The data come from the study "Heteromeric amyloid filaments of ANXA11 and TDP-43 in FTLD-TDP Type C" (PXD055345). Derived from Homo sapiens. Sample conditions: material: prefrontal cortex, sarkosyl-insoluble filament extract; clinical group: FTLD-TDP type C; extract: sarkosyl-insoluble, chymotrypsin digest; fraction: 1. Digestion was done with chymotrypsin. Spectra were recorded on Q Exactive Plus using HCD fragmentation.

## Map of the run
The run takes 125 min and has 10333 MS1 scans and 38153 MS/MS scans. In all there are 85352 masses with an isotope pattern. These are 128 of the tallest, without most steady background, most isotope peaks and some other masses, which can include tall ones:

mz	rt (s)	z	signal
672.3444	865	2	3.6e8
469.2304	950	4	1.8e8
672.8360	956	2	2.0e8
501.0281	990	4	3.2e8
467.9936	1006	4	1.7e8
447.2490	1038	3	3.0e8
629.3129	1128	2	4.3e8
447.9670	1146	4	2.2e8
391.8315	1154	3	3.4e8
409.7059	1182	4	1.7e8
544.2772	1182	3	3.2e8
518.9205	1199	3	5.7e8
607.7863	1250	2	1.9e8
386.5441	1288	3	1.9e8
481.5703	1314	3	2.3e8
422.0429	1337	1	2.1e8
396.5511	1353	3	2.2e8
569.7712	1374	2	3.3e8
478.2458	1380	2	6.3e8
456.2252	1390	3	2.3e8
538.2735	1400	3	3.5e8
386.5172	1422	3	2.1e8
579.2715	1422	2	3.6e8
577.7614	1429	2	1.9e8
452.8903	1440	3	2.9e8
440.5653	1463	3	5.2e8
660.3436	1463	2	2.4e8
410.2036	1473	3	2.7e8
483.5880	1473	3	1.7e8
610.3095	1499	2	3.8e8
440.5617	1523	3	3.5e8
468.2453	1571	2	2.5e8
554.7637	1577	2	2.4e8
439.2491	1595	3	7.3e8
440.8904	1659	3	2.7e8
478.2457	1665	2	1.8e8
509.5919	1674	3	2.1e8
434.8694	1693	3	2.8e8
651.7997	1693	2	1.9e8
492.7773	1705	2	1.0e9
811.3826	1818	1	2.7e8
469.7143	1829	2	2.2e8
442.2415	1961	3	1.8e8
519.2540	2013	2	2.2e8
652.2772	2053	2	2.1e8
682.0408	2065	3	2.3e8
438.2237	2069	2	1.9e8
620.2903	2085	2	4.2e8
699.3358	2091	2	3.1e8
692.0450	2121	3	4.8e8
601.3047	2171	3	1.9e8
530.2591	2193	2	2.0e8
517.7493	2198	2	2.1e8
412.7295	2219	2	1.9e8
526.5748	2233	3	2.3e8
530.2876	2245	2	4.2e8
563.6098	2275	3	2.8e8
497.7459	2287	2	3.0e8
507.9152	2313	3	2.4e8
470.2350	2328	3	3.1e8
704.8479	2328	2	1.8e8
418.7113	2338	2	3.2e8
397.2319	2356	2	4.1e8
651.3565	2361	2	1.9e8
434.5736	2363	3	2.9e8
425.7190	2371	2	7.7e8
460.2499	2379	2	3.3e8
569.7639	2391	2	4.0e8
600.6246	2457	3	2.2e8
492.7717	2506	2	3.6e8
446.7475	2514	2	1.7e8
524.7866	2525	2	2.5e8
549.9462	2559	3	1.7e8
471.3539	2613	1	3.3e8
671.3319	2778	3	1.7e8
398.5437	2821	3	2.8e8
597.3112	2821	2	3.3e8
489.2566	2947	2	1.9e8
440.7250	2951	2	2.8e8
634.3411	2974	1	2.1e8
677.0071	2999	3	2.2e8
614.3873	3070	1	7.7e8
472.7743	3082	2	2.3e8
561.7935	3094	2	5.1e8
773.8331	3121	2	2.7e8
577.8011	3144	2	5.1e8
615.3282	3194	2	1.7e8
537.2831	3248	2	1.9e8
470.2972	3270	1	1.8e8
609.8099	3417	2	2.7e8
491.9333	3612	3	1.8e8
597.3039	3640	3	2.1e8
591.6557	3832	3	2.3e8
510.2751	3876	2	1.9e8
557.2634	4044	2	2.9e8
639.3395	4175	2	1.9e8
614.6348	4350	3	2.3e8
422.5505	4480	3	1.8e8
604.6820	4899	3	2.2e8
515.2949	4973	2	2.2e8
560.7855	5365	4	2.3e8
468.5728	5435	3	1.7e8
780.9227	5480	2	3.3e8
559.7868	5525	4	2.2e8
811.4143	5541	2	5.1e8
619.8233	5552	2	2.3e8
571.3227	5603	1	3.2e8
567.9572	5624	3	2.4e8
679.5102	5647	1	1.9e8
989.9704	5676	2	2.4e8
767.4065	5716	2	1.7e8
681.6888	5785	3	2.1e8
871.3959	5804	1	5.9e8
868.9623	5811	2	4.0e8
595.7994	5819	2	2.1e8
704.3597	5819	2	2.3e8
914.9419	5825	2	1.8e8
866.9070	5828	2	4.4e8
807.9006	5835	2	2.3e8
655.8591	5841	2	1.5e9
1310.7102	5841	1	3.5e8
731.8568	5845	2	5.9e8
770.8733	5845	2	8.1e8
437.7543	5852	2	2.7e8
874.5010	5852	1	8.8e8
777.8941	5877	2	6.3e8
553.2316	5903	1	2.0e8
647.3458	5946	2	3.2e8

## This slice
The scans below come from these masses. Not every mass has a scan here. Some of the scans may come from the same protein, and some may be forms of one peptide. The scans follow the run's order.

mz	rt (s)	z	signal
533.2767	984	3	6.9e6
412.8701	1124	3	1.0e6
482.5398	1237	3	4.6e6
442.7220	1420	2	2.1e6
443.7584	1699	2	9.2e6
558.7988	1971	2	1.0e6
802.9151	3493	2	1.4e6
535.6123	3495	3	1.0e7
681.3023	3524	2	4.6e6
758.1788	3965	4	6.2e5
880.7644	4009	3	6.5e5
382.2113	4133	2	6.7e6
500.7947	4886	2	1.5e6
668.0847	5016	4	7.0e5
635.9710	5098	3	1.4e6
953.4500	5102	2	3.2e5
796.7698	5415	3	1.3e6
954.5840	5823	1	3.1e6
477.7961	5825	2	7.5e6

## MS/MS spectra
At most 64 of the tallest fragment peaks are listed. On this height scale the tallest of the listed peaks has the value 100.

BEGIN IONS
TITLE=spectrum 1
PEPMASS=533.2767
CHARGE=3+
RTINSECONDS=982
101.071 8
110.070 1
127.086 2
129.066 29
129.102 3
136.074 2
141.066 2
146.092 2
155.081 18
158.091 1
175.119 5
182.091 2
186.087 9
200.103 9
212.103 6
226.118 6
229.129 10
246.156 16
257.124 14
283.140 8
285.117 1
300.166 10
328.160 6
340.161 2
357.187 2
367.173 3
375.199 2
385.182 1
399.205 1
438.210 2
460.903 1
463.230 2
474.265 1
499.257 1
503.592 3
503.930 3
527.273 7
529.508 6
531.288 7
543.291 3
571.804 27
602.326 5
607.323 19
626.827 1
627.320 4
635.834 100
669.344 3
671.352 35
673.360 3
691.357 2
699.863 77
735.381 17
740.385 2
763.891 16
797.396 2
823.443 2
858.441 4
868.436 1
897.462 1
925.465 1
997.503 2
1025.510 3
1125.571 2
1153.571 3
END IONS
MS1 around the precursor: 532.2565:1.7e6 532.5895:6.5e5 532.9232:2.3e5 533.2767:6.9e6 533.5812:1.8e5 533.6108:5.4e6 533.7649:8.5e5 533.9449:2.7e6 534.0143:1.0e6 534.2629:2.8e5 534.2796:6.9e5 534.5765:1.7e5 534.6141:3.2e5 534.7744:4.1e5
Proposed sequence: AGAGAGAGARGGAAAGVEAR
P(correct): 0.90
Assignments:
* 175.119 = y1
* 246.156 = y2
* 375.199 = y3
* 474.265 = y4
* 531.288 = y5
* 602.326 = y6
* 673.360 = y7
* 858.441 = y10
* 543.291 = y12^2
* 571.804 = y13^2
* 607.323 = y14^2
* 635.834 = y15^2
* 671.352 = y16^2
* 699.863 = y17^2
* 735.381 = y18^2
* 763.891 = y19^2
* 129.066 = b2
* 200.103 = b3
* 257.124 = b4
* 328.160 = b5
* 385.182 = b6
* 740.385 = b10
* 797.396 = b11
* 399.205 = b11^2
* 925.465 = b13
* 463.230 = b13^2
* 158.091 = y1-17
* 229.129 = y2-17
* 357.187 = y3-18
* 499.257 = y11-17^2
* 1125.571 = y13-17
* 626.827 = y15-18^2
* 627.320 = y15-17^2
* 182.091 = b3-18
* 367.173 = b6-18
* 438.210 = b7-18
* 101.071 = a2
* 300.166 = a5
* 897.462 = a13
* 527.273 = p-18^3
* 186.087 = internal GAG

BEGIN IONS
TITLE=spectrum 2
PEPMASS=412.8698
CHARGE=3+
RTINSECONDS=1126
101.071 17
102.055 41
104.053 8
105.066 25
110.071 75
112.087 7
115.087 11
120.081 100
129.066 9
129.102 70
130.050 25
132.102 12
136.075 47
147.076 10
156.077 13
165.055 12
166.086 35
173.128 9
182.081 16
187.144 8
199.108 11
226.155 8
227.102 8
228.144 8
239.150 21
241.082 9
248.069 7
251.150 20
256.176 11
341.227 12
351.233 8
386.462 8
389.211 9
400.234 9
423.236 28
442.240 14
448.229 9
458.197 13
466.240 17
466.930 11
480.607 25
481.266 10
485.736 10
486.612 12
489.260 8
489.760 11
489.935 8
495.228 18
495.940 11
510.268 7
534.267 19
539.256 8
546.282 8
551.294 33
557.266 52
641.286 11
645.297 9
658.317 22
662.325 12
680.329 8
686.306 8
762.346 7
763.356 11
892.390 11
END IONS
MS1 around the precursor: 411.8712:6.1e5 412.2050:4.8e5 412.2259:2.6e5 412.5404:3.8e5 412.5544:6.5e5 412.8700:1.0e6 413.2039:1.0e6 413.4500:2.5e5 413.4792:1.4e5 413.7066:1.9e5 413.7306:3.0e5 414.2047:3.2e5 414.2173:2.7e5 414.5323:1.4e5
Proposed sequence: VREGDEQRTF
P(correct): 0.99
Source protein: Glycine--tRNA ligase (GARS1, P41250)
Assignments:
* 166.086 = y1
* 423.236 = y3
* 551.294 = y4
* 680.329 = y5
* 256.176 = b2
* 442.240 = b4
* 557.266 = b5
* 686.306 = b6
* 485.736 = b8^2
* 534.267 = y4-17
* 662.325 = y5-18
* 239.150 = b2-17
* 120.081 = b2-17^2
* 539.256 = b5-18
* 658.317 = a6
* 458.197 = internal REGD
* 101.071 = Imm-Q
* 102.055 = Imm-E
* 112.087 = Imm-R-17

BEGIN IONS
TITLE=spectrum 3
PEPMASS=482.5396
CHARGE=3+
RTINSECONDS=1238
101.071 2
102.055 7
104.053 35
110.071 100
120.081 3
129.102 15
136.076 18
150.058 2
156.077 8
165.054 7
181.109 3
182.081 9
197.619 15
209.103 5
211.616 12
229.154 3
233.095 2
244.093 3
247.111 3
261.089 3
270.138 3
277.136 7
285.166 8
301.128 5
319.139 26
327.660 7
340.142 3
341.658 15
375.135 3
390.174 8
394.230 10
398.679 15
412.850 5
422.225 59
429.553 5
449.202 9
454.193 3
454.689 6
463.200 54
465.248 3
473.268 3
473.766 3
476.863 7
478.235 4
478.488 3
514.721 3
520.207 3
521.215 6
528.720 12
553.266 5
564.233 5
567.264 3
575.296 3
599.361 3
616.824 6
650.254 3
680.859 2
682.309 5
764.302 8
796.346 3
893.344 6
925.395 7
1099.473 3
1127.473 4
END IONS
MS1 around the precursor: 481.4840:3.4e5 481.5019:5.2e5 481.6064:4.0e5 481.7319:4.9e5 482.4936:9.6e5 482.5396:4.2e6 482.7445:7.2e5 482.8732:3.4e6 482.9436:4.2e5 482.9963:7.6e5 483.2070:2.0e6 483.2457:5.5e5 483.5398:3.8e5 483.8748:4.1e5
Proposed sequence: RQHMENEMAHY
P(correct): 0.99
Source protein: Glycine--tRNA ligase (GARS1, P41250)
Assignments:
* 182.081 = y1
* 319.139 = y2
* 390.174 = y3
* 521.215 = y4
* 650.254 = y5
* 764.302 = y6
* 893.344 = y7
* 285.166 = b2
* 422.225 = b3
* 211.616 = b3^2
* 553.266 = b4
* 277.136 = b4^2
* 682.309 = b5
* 341.658 = b5^2
* 796.346 = b6
* 398.679 = b6^2
* 925.395 = b7
* 463.200 = b7^2
* 528.720 = b8^2
* 1127.473 = b9
* 564.233 = b9^2
* 301.128 = y2-18
* 454.193 = b7-18^2
* 454.689 = b7-17^2
* 520.207 = b8-17^2
* 394.230 = a3
* 1099.473 = a9
* 476.863 = p-17^3
* 181.109 = internal AH-28
* 209.103 = internal AH
* 233.095 = internal ME-28
* 244.093 = internal EN
* 261.089 = internal ME
* 340.142 = internal MAH
* 375.135 = internal MEN
* 101.071 = Imm-Q
* 102.055 = Imm-E
* 104.053 = Imm-M
* 110.071 = Imm-H
* 136.076 = Imm-Y

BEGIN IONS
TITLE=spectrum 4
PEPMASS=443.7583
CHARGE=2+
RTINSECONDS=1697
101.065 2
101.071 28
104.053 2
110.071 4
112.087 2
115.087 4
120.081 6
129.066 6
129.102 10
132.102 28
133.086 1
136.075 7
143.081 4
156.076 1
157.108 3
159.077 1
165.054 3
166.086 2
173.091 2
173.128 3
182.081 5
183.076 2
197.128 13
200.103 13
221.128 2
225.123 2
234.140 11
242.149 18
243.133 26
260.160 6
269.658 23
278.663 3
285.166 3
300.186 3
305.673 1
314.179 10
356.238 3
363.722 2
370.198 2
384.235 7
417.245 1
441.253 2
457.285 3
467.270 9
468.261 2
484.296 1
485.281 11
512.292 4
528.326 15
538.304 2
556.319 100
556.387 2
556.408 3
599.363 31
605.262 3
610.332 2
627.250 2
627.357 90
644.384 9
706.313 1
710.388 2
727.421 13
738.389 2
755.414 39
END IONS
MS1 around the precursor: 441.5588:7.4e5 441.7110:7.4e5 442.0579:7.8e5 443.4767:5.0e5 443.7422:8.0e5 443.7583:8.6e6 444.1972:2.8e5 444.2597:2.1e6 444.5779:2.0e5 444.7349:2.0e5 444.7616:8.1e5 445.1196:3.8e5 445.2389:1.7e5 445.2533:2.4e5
Proposed sequence: RQVTAAQL
P(correct): 0.99
Source protein: Large ribosomal subunit protein uL13m (MRPL13, Q9BYD1)
Assignments:
* 132.102 = y1
* 260.160 = y2
* 285.166 = b2
* 384.235 = b3
* 485.281 = b4
* 556.319 = b5
* 278.663 = b5^2
* 627.357 = b6
* 314.179 = b6^2
* 755.414 = b7
* 242.149 = y2-18
* 243.133 = y2-17
* 467.270 = b4-18
* 468.261 = b4-17
* 234.140 = b4-18^2
* 538.304 = b5-18
* 269.658 = b5-18^2
* 610.332 = b6-17
* 738.389 = b7-17
* 356.238 = a3
* 457.285 = a4
* 528.326 = a5
* 599.363 = a6
* 727.421 = a7
* 115.087 = internal AA-28
* 143.081 = internal AA
* 173.091 = internal TA
* 200.103 = internal AQ
* 101.071 = Imm-Q
* 112.087 = Imm-R-17

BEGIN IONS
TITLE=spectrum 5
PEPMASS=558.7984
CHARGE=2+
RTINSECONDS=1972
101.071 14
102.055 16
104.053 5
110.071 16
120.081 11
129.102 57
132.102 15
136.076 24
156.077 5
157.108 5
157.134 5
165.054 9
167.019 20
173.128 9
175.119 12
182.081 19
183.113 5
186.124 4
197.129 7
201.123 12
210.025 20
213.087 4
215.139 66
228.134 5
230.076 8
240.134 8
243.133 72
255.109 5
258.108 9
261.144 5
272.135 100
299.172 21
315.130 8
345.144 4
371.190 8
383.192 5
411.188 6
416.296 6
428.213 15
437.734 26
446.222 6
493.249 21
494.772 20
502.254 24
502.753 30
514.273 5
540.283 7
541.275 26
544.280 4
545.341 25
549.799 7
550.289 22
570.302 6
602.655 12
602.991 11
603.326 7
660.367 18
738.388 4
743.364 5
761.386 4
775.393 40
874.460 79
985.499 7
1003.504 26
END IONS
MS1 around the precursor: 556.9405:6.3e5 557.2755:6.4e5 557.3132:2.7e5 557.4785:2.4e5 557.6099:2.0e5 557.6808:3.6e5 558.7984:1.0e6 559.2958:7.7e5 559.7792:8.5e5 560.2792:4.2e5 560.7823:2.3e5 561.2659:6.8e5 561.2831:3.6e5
Proposed sequence: IEVDDERKL
P(correct): 0.99
Source protein: Small ribosomal subunit protein eS6 (RPS6, P62753)
Assignments:
* 132.102 = y1
* 416.296 = y3
* 545.341 = y4
* 660.367 = y5
* 775.393 = y6
* 874.460 = y7
* 437.734 = y7^2
* 1003.504 = y8
* 502.254 = y8^2
* 243.133 = b2
* 985.499 = b8
* 493.249 = b8^2
* 215.139 = a2
* 550.289 = p-17^2
* 102.055 = Imm-E
* 502.753 = y8^2 M+1

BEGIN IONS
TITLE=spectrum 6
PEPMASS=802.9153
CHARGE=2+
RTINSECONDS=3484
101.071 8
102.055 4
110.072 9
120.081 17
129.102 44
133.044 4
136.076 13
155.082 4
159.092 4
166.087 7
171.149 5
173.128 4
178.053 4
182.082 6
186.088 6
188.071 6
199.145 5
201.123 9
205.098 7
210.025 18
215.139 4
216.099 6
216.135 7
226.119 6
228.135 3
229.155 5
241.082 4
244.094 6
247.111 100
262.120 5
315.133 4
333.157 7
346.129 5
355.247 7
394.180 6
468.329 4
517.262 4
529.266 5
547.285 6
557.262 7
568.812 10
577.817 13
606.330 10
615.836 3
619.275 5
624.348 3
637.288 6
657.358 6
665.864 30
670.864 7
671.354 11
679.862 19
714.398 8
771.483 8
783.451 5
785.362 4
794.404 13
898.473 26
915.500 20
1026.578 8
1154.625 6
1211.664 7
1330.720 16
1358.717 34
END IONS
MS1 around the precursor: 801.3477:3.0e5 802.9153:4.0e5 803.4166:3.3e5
Proposed sequence: VVRISGGNDKQGFPM
P(correct): 0.99
Source protein: Small ribosomal subunit protein eS6 (RPS6, P62753)
Assignments:
* 247.111 = y2
* 394.180 = y3
* 199.145 = b2
* 355.247 = b3
* 468.329 = b4
* 783.451 = b8
* 898.473 = b9
* 1026.578 = b10
* 1154.625 = b11
* 577.817 = b11^2
* 1211.664 = b12
* 606.330 = b12^2
* 1358.717 = b13
* 679.862 = b13^2
* 568.812 = b11-18^2
* 670.864 = b13-18^2
* 671.354 = b13-17^2
* 171.149 = a2
* 1330.720 = a13
* 794.404 = p-17^2
* 173.128 = internal IS-28
* 186.088 = internal QG
* 201.123 = internal IS
* 205.098 = internal GF
* 333.157 = internal QGF
* 101.071 = Imm-Q
* 120.081 = Imm-F

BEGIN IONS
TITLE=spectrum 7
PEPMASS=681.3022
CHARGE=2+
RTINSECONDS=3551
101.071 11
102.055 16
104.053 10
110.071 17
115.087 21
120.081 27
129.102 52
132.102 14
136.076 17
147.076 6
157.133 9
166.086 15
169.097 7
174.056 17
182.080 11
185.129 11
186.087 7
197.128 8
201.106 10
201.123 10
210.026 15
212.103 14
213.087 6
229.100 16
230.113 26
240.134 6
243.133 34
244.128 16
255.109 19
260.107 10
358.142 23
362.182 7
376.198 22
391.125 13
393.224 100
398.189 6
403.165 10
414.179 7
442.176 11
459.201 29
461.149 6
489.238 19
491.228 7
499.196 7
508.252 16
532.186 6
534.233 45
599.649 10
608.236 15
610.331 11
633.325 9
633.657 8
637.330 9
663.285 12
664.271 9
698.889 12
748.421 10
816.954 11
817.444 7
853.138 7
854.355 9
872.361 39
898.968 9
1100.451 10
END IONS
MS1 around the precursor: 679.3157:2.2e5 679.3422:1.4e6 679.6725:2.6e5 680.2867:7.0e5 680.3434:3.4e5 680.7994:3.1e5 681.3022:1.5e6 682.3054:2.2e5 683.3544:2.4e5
Proposed sequence: KDEPSDEAPMEL selected as M+1
P(correct): 0.85
Source protein: Amyloid beta precursor protein binding family B member 1 (APBB1, O00213)
Assignments:
* 132.102 = y1
* 489.238 = y4
* 244.128 = b2
* 872.361 = b8
* 1100.451 = b10
* 243.133 = y2-18
* 854.355 = b8-18
* 102.055 = Imm-E
* 104.053 = Imm-M

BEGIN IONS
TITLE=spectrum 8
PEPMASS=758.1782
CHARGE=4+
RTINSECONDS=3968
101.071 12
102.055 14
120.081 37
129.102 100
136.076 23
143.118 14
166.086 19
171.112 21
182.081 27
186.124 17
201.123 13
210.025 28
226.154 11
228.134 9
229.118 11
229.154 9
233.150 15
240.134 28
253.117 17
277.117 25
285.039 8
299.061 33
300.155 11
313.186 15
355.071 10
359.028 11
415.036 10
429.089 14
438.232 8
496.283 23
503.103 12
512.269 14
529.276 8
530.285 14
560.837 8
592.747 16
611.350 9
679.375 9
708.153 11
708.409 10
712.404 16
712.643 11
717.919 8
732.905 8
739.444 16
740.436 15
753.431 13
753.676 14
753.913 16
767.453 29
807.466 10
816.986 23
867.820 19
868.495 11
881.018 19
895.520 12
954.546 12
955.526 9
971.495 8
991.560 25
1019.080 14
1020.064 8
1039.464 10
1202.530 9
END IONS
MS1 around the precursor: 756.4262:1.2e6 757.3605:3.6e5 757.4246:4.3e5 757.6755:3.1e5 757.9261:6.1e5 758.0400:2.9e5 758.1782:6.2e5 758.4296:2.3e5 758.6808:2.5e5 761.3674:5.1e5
Proposed sequence: VAEKPLKEPKTVNVVQFEPSKGAIGKAY selected as M+2
P(correct): 0.99
Source protein: Glycine--tRNA ligase (GARS1, P41250)
Assignments:
* 182.081 = y1
* 253.117 = y2
* 438.232 = y4
* 679.375 = y7
* 807.466 = y8
* 991.560 = y10
* 496.283 = y10^2
* 732.905 = y27^4
* 171.112 = b2
* 300.155 = b3
* 895.520 = b8
* 560.837 = b10^2
* 717.919 = b13^2
* 767.453 = b14^2
* 816.986 = b15^2
* 881.018 = b16^2
* 954.546 = b17^2
* 1019.080 = b18^2
* 143.118 = a2
* 753.431 = p-17^4
* 313.186 = internal VNV
* 101.071 = Imm-Q
* 102.055 = Imm-E
* 120.081 = Imm-F
* 136.076 = Imm-Y
* 753.676 = p-17^4 M+1

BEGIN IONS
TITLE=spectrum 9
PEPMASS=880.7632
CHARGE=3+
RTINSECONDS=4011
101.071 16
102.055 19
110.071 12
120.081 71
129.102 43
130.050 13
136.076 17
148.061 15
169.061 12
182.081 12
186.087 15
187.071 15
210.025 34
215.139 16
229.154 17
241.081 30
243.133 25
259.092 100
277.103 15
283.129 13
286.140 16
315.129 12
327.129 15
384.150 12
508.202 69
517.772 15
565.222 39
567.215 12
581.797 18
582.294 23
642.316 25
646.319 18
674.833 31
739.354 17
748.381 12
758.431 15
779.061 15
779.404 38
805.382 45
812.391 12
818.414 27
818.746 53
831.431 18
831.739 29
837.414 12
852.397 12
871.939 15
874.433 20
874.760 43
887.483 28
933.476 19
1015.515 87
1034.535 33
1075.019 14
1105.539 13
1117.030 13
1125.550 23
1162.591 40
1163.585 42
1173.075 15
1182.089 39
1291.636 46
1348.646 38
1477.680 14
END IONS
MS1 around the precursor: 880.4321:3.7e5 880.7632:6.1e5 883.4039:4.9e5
Proposed sequence: ADVEARYPLFEGQETGKKETIEE selected as M+1
P(correct): 0.95
Source protein: Glycine--tRNA ligase (GARS1, P41250)
Assignments:
* 148.061 = y1
* 277.103 = y2
* 748.381 = y6
* 933.476 = y8
* 1034.535 = y9
* 517.772 = y9^2
* 1163.585 = y10
* 582.294 = y10^2
* 1477.680 = y13
* 739.354 = y13^2
* 818.414 = y21^3
* 187.071 = b2
* 286.140 = b3
* 642.316 = b6
* 805.382 = b7
* 1015.515 = b9
* 1162.591 = b10
* 581.797 = b10^2
* 1291.636 = b11
* 646.319 = b11^2
* 1348.646 = b12
* 674.833 = b12^2
* 1075.019 = b19^2
* 1125.550 = b20^2
* 1182.089 = b21^2
* 130.050 = y1-18
* 259.092 = y2-18
* 169.061 = b2-18
* 1117.030 = b20-17^2
* 1173.075 = b21-18^2
* 874.433 = p-18^3
* 874.760 = p-17^3
* 186.087 = internal GQ
* 215.139 = internal TI
* 243.133 = internal IE
* 315.129 = internal EGQ
* 101.071 = Imm-Q
* 102.055 = Imm-E
* 120.081 = Imm-F
* 136.076 = Imm-Y
* 818.746 = y21^3 M+1

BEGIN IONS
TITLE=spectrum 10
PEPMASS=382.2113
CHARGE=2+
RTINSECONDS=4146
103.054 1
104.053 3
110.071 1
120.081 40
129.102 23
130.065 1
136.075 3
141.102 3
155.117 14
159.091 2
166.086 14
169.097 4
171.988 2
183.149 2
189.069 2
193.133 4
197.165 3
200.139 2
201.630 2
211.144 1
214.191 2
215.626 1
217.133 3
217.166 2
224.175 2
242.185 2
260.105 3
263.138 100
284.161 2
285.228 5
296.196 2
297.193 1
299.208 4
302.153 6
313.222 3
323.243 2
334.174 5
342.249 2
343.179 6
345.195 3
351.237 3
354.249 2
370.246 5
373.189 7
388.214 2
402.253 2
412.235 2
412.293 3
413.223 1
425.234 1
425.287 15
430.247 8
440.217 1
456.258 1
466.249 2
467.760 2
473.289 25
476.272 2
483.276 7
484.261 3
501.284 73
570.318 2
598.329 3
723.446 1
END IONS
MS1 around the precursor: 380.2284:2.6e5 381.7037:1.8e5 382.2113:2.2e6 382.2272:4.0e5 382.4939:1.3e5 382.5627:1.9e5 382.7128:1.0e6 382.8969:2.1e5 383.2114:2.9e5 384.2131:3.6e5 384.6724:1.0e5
Proposed sequence: KLGMAPF
P(correct): 0.99
Source protein: NADH-ubiquinone oxidoreductase chain 2 (MT-ND2, P03891)
Assignments:
* 166.086 = y1
* 263.138 = y2
* 334.174 = y3
* 242.185 = b2
* 299.208 = b3
* 430.247 = b4
* 215.626 = b4^2
* 501.284 = b5
* 224.175 = b2-18
* 412.235 = b4-18
* 413.223 = b4-17
* 483.276 = b5-18
* 484.261 = b5-17
* 214.191 = a2
* 402.253 = a4
* 473.289 = a5
* 141.102 = internal AP-28
* 169.097 = internal AP
* 189.069 = internal GM
* 260.105 = internal GMA
* 302.153 = internal LGM
* 373.189 = internal LGMA
* 104.053 = Imm-M
* 120.081 = Imm-F

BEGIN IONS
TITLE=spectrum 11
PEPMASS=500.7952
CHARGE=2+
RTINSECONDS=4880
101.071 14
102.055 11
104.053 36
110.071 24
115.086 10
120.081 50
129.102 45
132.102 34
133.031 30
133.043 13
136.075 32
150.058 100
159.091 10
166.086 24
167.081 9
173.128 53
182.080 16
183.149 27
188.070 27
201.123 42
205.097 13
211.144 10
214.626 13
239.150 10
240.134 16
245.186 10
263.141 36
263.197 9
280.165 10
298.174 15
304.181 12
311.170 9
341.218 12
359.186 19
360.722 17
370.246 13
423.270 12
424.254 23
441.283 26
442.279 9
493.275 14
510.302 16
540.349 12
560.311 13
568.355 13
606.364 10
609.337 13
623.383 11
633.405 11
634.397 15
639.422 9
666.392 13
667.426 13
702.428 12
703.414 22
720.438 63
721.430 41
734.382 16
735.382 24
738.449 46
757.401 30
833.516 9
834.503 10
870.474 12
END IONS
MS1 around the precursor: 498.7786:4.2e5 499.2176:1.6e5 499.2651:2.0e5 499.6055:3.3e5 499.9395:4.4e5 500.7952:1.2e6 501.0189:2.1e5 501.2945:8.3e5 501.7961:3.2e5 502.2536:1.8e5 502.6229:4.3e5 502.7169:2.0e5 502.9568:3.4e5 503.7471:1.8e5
Proposed sequence: QKLAPISIM
P(correct): 0.99
Source protein: NADH-ubiquinone oxidoreductase chain 2 (MT-ND2, P03891)
Assignments:
* 150.058 = y1
* 263.141 = y2
* 560.311 = y5
* 370.246 = b3
* 441.283 = b4
* 738.449 = b7
* 239.150 = b2-18
* 240.134 = b2-17
* 423.270 = b4-18
* 424.254 = b4-17
* 633.405 = b6-18
* 634.397 = b6-17
* 720.438 = b7-18
* 721.430 = b7-17
* 360.722 = b7-18^2
* 833.516 = b8-18
* 834.503 = b8-17
* 101.071 = a1
* 280.165 = internal PIS-18
* 298.174 = internal PIS
* 104.053 = Imm-M

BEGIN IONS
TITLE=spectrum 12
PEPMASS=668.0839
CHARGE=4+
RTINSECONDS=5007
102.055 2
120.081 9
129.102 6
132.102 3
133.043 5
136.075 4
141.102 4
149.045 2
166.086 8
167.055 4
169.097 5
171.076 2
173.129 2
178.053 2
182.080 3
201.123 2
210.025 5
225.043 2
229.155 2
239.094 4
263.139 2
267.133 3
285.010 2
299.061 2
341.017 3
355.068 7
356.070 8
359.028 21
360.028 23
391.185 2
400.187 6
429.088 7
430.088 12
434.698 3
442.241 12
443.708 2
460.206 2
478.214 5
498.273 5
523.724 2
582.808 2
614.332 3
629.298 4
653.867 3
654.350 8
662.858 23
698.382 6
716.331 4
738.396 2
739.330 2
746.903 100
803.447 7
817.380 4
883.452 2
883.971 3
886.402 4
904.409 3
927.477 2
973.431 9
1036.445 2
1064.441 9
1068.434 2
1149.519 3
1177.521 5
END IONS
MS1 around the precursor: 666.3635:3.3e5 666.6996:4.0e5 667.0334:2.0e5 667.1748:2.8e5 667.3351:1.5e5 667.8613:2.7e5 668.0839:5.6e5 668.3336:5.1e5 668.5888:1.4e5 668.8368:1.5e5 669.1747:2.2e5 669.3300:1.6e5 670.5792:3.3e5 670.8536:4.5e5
Proposed sequence: DARSQASTSC[+57.0215]LPAPPAESVARRVGW
P(correct): 0.90
Source protein: Amyloid beta precursor protein binding family B member 1 (APBB1, O00213)
Assignments:
* 614.332 = y11^2
* 662.858 = y12^2
* 442.241 = y12^3
* 698.382 = y13^2
* 746.903 = y14^2
* 498.273 = y14^3
* 803.447 = y15^2
* 883.452 = y16^2
* 629.298 = b6
* 716.331 = b7
* 817.380 = b8
* 904.409 = b9
* 1064.441 = b10
* 1177.521 = b11
* 654.350 = y12-17^2
* 738.396 = y14-17^2
* 400.187 = b8-18^2
* 886.402 = b9-18
* 443.708 = b9-18^2
* 523.724 = b10-18^2
* 1036.445 = a10
* 141.102 = internal PA-28
* 169.097 = internal PA
* 102.055 = Imm-E
* 133.043 = Imm-C(cam)

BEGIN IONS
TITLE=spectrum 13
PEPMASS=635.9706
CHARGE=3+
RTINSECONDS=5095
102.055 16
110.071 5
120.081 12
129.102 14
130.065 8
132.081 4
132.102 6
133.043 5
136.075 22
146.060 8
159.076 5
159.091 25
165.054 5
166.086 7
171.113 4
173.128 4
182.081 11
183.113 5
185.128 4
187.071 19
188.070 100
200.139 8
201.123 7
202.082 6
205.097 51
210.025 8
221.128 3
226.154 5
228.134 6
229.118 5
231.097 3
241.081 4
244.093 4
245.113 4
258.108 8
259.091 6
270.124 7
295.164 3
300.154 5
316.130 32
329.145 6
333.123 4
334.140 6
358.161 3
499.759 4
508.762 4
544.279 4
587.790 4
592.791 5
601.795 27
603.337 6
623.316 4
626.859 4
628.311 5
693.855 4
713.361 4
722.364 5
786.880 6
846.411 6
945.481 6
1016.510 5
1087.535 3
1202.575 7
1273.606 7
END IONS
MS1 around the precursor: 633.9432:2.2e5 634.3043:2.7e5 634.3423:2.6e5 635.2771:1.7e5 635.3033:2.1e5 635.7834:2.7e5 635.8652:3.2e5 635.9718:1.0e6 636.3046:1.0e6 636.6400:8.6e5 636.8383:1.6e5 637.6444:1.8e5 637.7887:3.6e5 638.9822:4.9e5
Proposed sequence: EKRMATEVAADALGEEW
P(correct): 0.98
Source protein: Small ribosomal subunit protein eS6 (RPS6, P62753)
Assignments:
* 205.097 = y1
* 334.140 = y2
* 846.411 = b7
* 945.481 = b8
* 1016.510 = b9
* 508.762 = b9^2
* 1087.535 = b10
* 544.279 = b10^2
* 1202.575 = b11
* 601.795 = b11^2
* 1273.606 = b12
* 693.855 = b13^2
* 722.364 = b14^2
* 786.880 = b15^2
* 316.130 = y2-18
* 300.154 = b5-17^2
* 499.759 = b9-18^2
* 592.791 = b11-18^2
* 628.311 = b12-18^2
* 713.361 = b14-18^2
* 102.055 = a1
* 258.108 = internal AAD
* 329.145 = internal AADA
* 159.091 = Imm-W

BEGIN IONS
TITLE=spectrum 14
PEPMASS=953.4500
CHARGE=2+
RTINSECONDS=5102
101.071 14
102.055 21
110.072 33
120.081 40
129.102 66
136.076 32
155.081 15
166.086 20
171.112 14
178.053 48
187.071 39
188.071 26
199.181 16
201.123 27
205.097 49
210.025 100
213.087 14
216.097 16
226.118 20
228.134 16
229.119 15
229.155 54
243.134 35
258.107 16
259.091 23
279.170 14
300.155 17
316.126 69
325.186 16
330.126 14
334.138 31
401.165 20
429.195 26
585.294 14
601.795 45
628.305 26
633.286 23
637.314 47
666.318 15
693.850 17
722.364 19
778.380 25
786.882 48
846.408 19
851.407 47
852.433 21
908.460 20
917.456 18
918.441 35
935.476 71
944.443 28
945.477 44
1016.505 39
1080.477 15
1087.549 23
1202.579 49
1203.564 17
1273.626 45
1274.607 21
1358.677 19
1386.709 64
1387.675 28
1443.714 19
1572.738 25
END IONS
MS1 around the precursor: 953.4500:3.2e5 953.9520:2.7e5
Same neutral mass as scan 13, in a different charge state and at about the same time. Shared peaks include that scan's b11, b11^2, b12, b13^2, b14^2, b15^2, y1 and y2.
Proposed sequence: EKRMATEVAADALGEEW
P(correct): 0.98
Source protein: Small ribosomal subunit protein eS6 (RPS6, P62753)
Assignments:
* 205.097 = y1
* 334.138 = y2
* 633.286 = y5
* 846.408 = b7
* 945.477 = b8
* 1016.505 = b9
* 1087.549 = b10
* 1202.579 = b11
* 601.795 = b11^2
* 1273.626 = b12
* 637.314 = b12^2
* 1386.709 = b13
* 693.850 = b13^2
* 1443.714 = b14
* 722.364 = b14^2
* 1572.738 = b15
* 786.882 = b15^2
* 851.407 = b16^2
* 316.126 = y2-18
* 628.305 = b12-18^2
* 778.380 = b15-17^2
* 102.055 = a1
* 944.443 = p-18^2
* 171.112 = internal VA
* 187.071 = internal AD
* 201.123 = internal EV-28
* 229.119 = internal EV
* 258.107 = internal AAD
* 259.091 = internal EE
* 300.155 = internal EVA
* 429.195 = internal LGEE

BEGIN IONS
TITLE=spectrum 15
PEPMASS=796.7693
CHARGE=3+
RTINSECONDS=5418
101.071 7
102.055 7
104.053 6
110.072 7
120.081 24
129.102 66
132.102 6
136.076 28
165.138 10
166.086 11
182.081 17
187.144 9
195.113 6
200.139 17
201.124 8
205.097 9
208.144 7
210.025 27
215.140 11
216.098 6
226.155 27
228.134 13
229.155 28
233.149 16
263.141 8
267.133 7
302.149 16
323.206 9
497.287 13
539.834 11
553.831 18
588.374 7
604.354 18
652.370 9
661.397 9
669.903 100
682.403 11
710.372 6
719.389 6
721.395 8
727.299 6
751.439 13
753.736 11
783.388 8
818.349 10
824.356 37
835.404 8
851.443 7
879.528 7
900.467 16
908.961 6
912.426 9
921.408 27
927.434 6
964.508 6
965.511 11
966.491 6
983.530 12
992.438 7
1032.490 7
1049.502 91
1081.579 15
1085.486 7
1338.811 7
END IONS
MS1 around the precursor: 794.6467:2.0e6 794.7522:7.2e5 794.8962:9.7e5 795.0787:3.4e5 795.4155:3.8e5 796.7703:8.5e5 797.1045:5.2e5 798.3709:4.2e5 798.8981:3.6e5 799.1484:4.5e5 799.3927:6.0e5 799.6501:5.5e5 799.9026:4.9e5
Proposed sequence: no peptide assigned

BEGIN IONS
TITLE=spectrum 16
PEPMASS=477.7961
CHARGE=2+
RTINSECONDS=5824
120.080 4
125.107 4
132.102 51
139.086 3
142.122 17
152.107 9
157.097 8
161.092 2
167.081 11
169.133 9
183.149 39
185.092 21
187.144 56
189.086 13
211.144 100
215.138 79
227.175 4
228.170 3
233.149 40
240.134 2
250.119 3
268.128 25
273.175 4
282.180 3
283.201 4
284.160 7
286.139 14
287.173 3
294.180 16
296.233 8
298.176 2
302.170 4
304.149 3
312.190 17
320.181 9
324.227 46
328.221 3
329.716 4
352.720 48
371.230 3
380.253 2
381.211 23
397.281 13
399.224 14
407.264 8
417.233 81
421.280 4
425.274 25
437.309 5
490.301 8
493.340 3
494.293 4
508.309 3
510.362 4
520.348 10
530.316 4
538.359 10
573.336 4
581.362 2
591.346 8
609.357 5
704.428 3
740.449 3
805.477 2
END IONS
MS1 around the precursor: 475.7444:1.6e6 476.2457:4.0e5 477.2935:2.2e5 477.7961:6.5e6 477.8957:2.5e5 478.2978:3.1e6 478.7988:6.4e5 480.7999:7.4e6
Proposed sequence: LTPLIPSTL
P(correct): 0.99
Source protein: NADH-ubiquinone oxidoreductase chain 2 (MT-ND2, P03891)
Assignments:
* 132.102 = y1
* 233.149 = y2
* 320.181 = y3
* 417.233 = y4
* 530.316 = y5
* 740.449 = y7
* 215.138 = b2
* 312.190 = b3
* 425.274 = b4
* 538.359 = b5
* 302.170 = y3-18
* 399.224 = y4-18
* 294.180 = b3-18
* 407.264 = b4-18
* 520.348 = b5-18
* 704.428 = b7-18
* 805.477 = b8-18
* 187.144 = a2
* 397.281 = a4
* 510.362 = a5
* 157.097 = internal PS-28
* 161.092 = internal ST-28
* 167.081 = internal PS-18
* 183.149 = internal PL-28
* 185.092 = internal PS
* 189.086 = internal ST
* 211.144 = internal PL
* 227.175 = internal LI
* 268.128 = internal PST-18
* 286.139 = internal PST
* 298.176 = internal IPS
* 324.227 = internal PLI
* 421.280 = internal PLIP
* 508.309 = internal PLIPS
* 609.357 = internal PLIPST

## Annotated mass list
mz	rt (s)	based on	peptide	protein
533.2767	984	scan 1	AGAGAGAGARGGAAAGVEAR	-
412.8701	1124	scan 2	VREGDEQRTF	GARS1
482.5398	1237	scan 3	RQHMENEMAHY	GARS1
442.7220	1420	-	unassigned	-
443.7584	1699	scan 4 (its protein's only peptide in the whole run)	RQVTAAQL	MRPL13 (rests on one peptide)
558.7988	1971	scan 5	IEVDDERKL	RPS6
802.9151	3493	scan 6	VVRISGGNDKQGFPM	RPS6
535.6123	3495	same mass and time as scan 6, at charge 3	VVRISGGNDKQGFPM	RPS6
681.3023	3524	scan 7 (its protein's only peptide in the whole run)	KDEPSDEAPMEL selected as M+1	APBB1 (rests on one peptide)
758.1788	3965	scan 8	VAEKPLKEPKTVNVVQFEPSKGAIGKAY selected as M+2	GARS1
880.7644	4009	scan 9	ADVEARYPLFEGQETGKKETIEE selected as M+1	GARS1
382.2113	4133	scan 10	KLGMAPF	MT-ND2
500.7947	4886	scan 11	QKLAPISIM	MT-ND2
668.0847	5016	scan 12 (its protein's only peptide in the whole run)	DARSQASTSC[+57.0215]LPAPPAESVARRVGW	APBB1 (rests on one peptide)
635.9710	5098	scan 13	EKRMATEVAADALGEEW	RPS6
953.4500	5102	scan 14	EKRMATEVAADALGEEW	RPS6
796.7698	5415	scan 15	unassigned	-
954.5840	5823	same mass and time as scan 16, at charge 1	LTPLIPSTL	MT-ND2
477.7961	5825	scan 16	LTPLIPSTL	MT-ND2

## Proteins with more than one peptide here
- Scans 2, 3, 8 and 9: 4 peptides of Glycine--tRNA ligase (GARS1, P41250). These scans cover residues 430-440, 481-508, 595-604 and 717-739 of its 739 residues.
- Scans 5, 6, 13 and 14: 3 peptides of Small ribosomal subunit protein eS6 (RPS6, P62753). These scans cover residues 16-24, 29-45 and 49-63 of its 249 residues.
- Scans 7 and 12: 2 peptides of Amyloid beta precursor protein binding family B member 1 (APBB1, O00213). These scans cover residues 318-329 and 663-687 of its 710 residues.
- Scans 10, 11 and 16: 3 peptides of NADH-ubiquinone oxidoreductase chain 2 (MT-ND2, P03891). These scans cover residues 105-111, 134-142 and 240-248 of its 347 residues.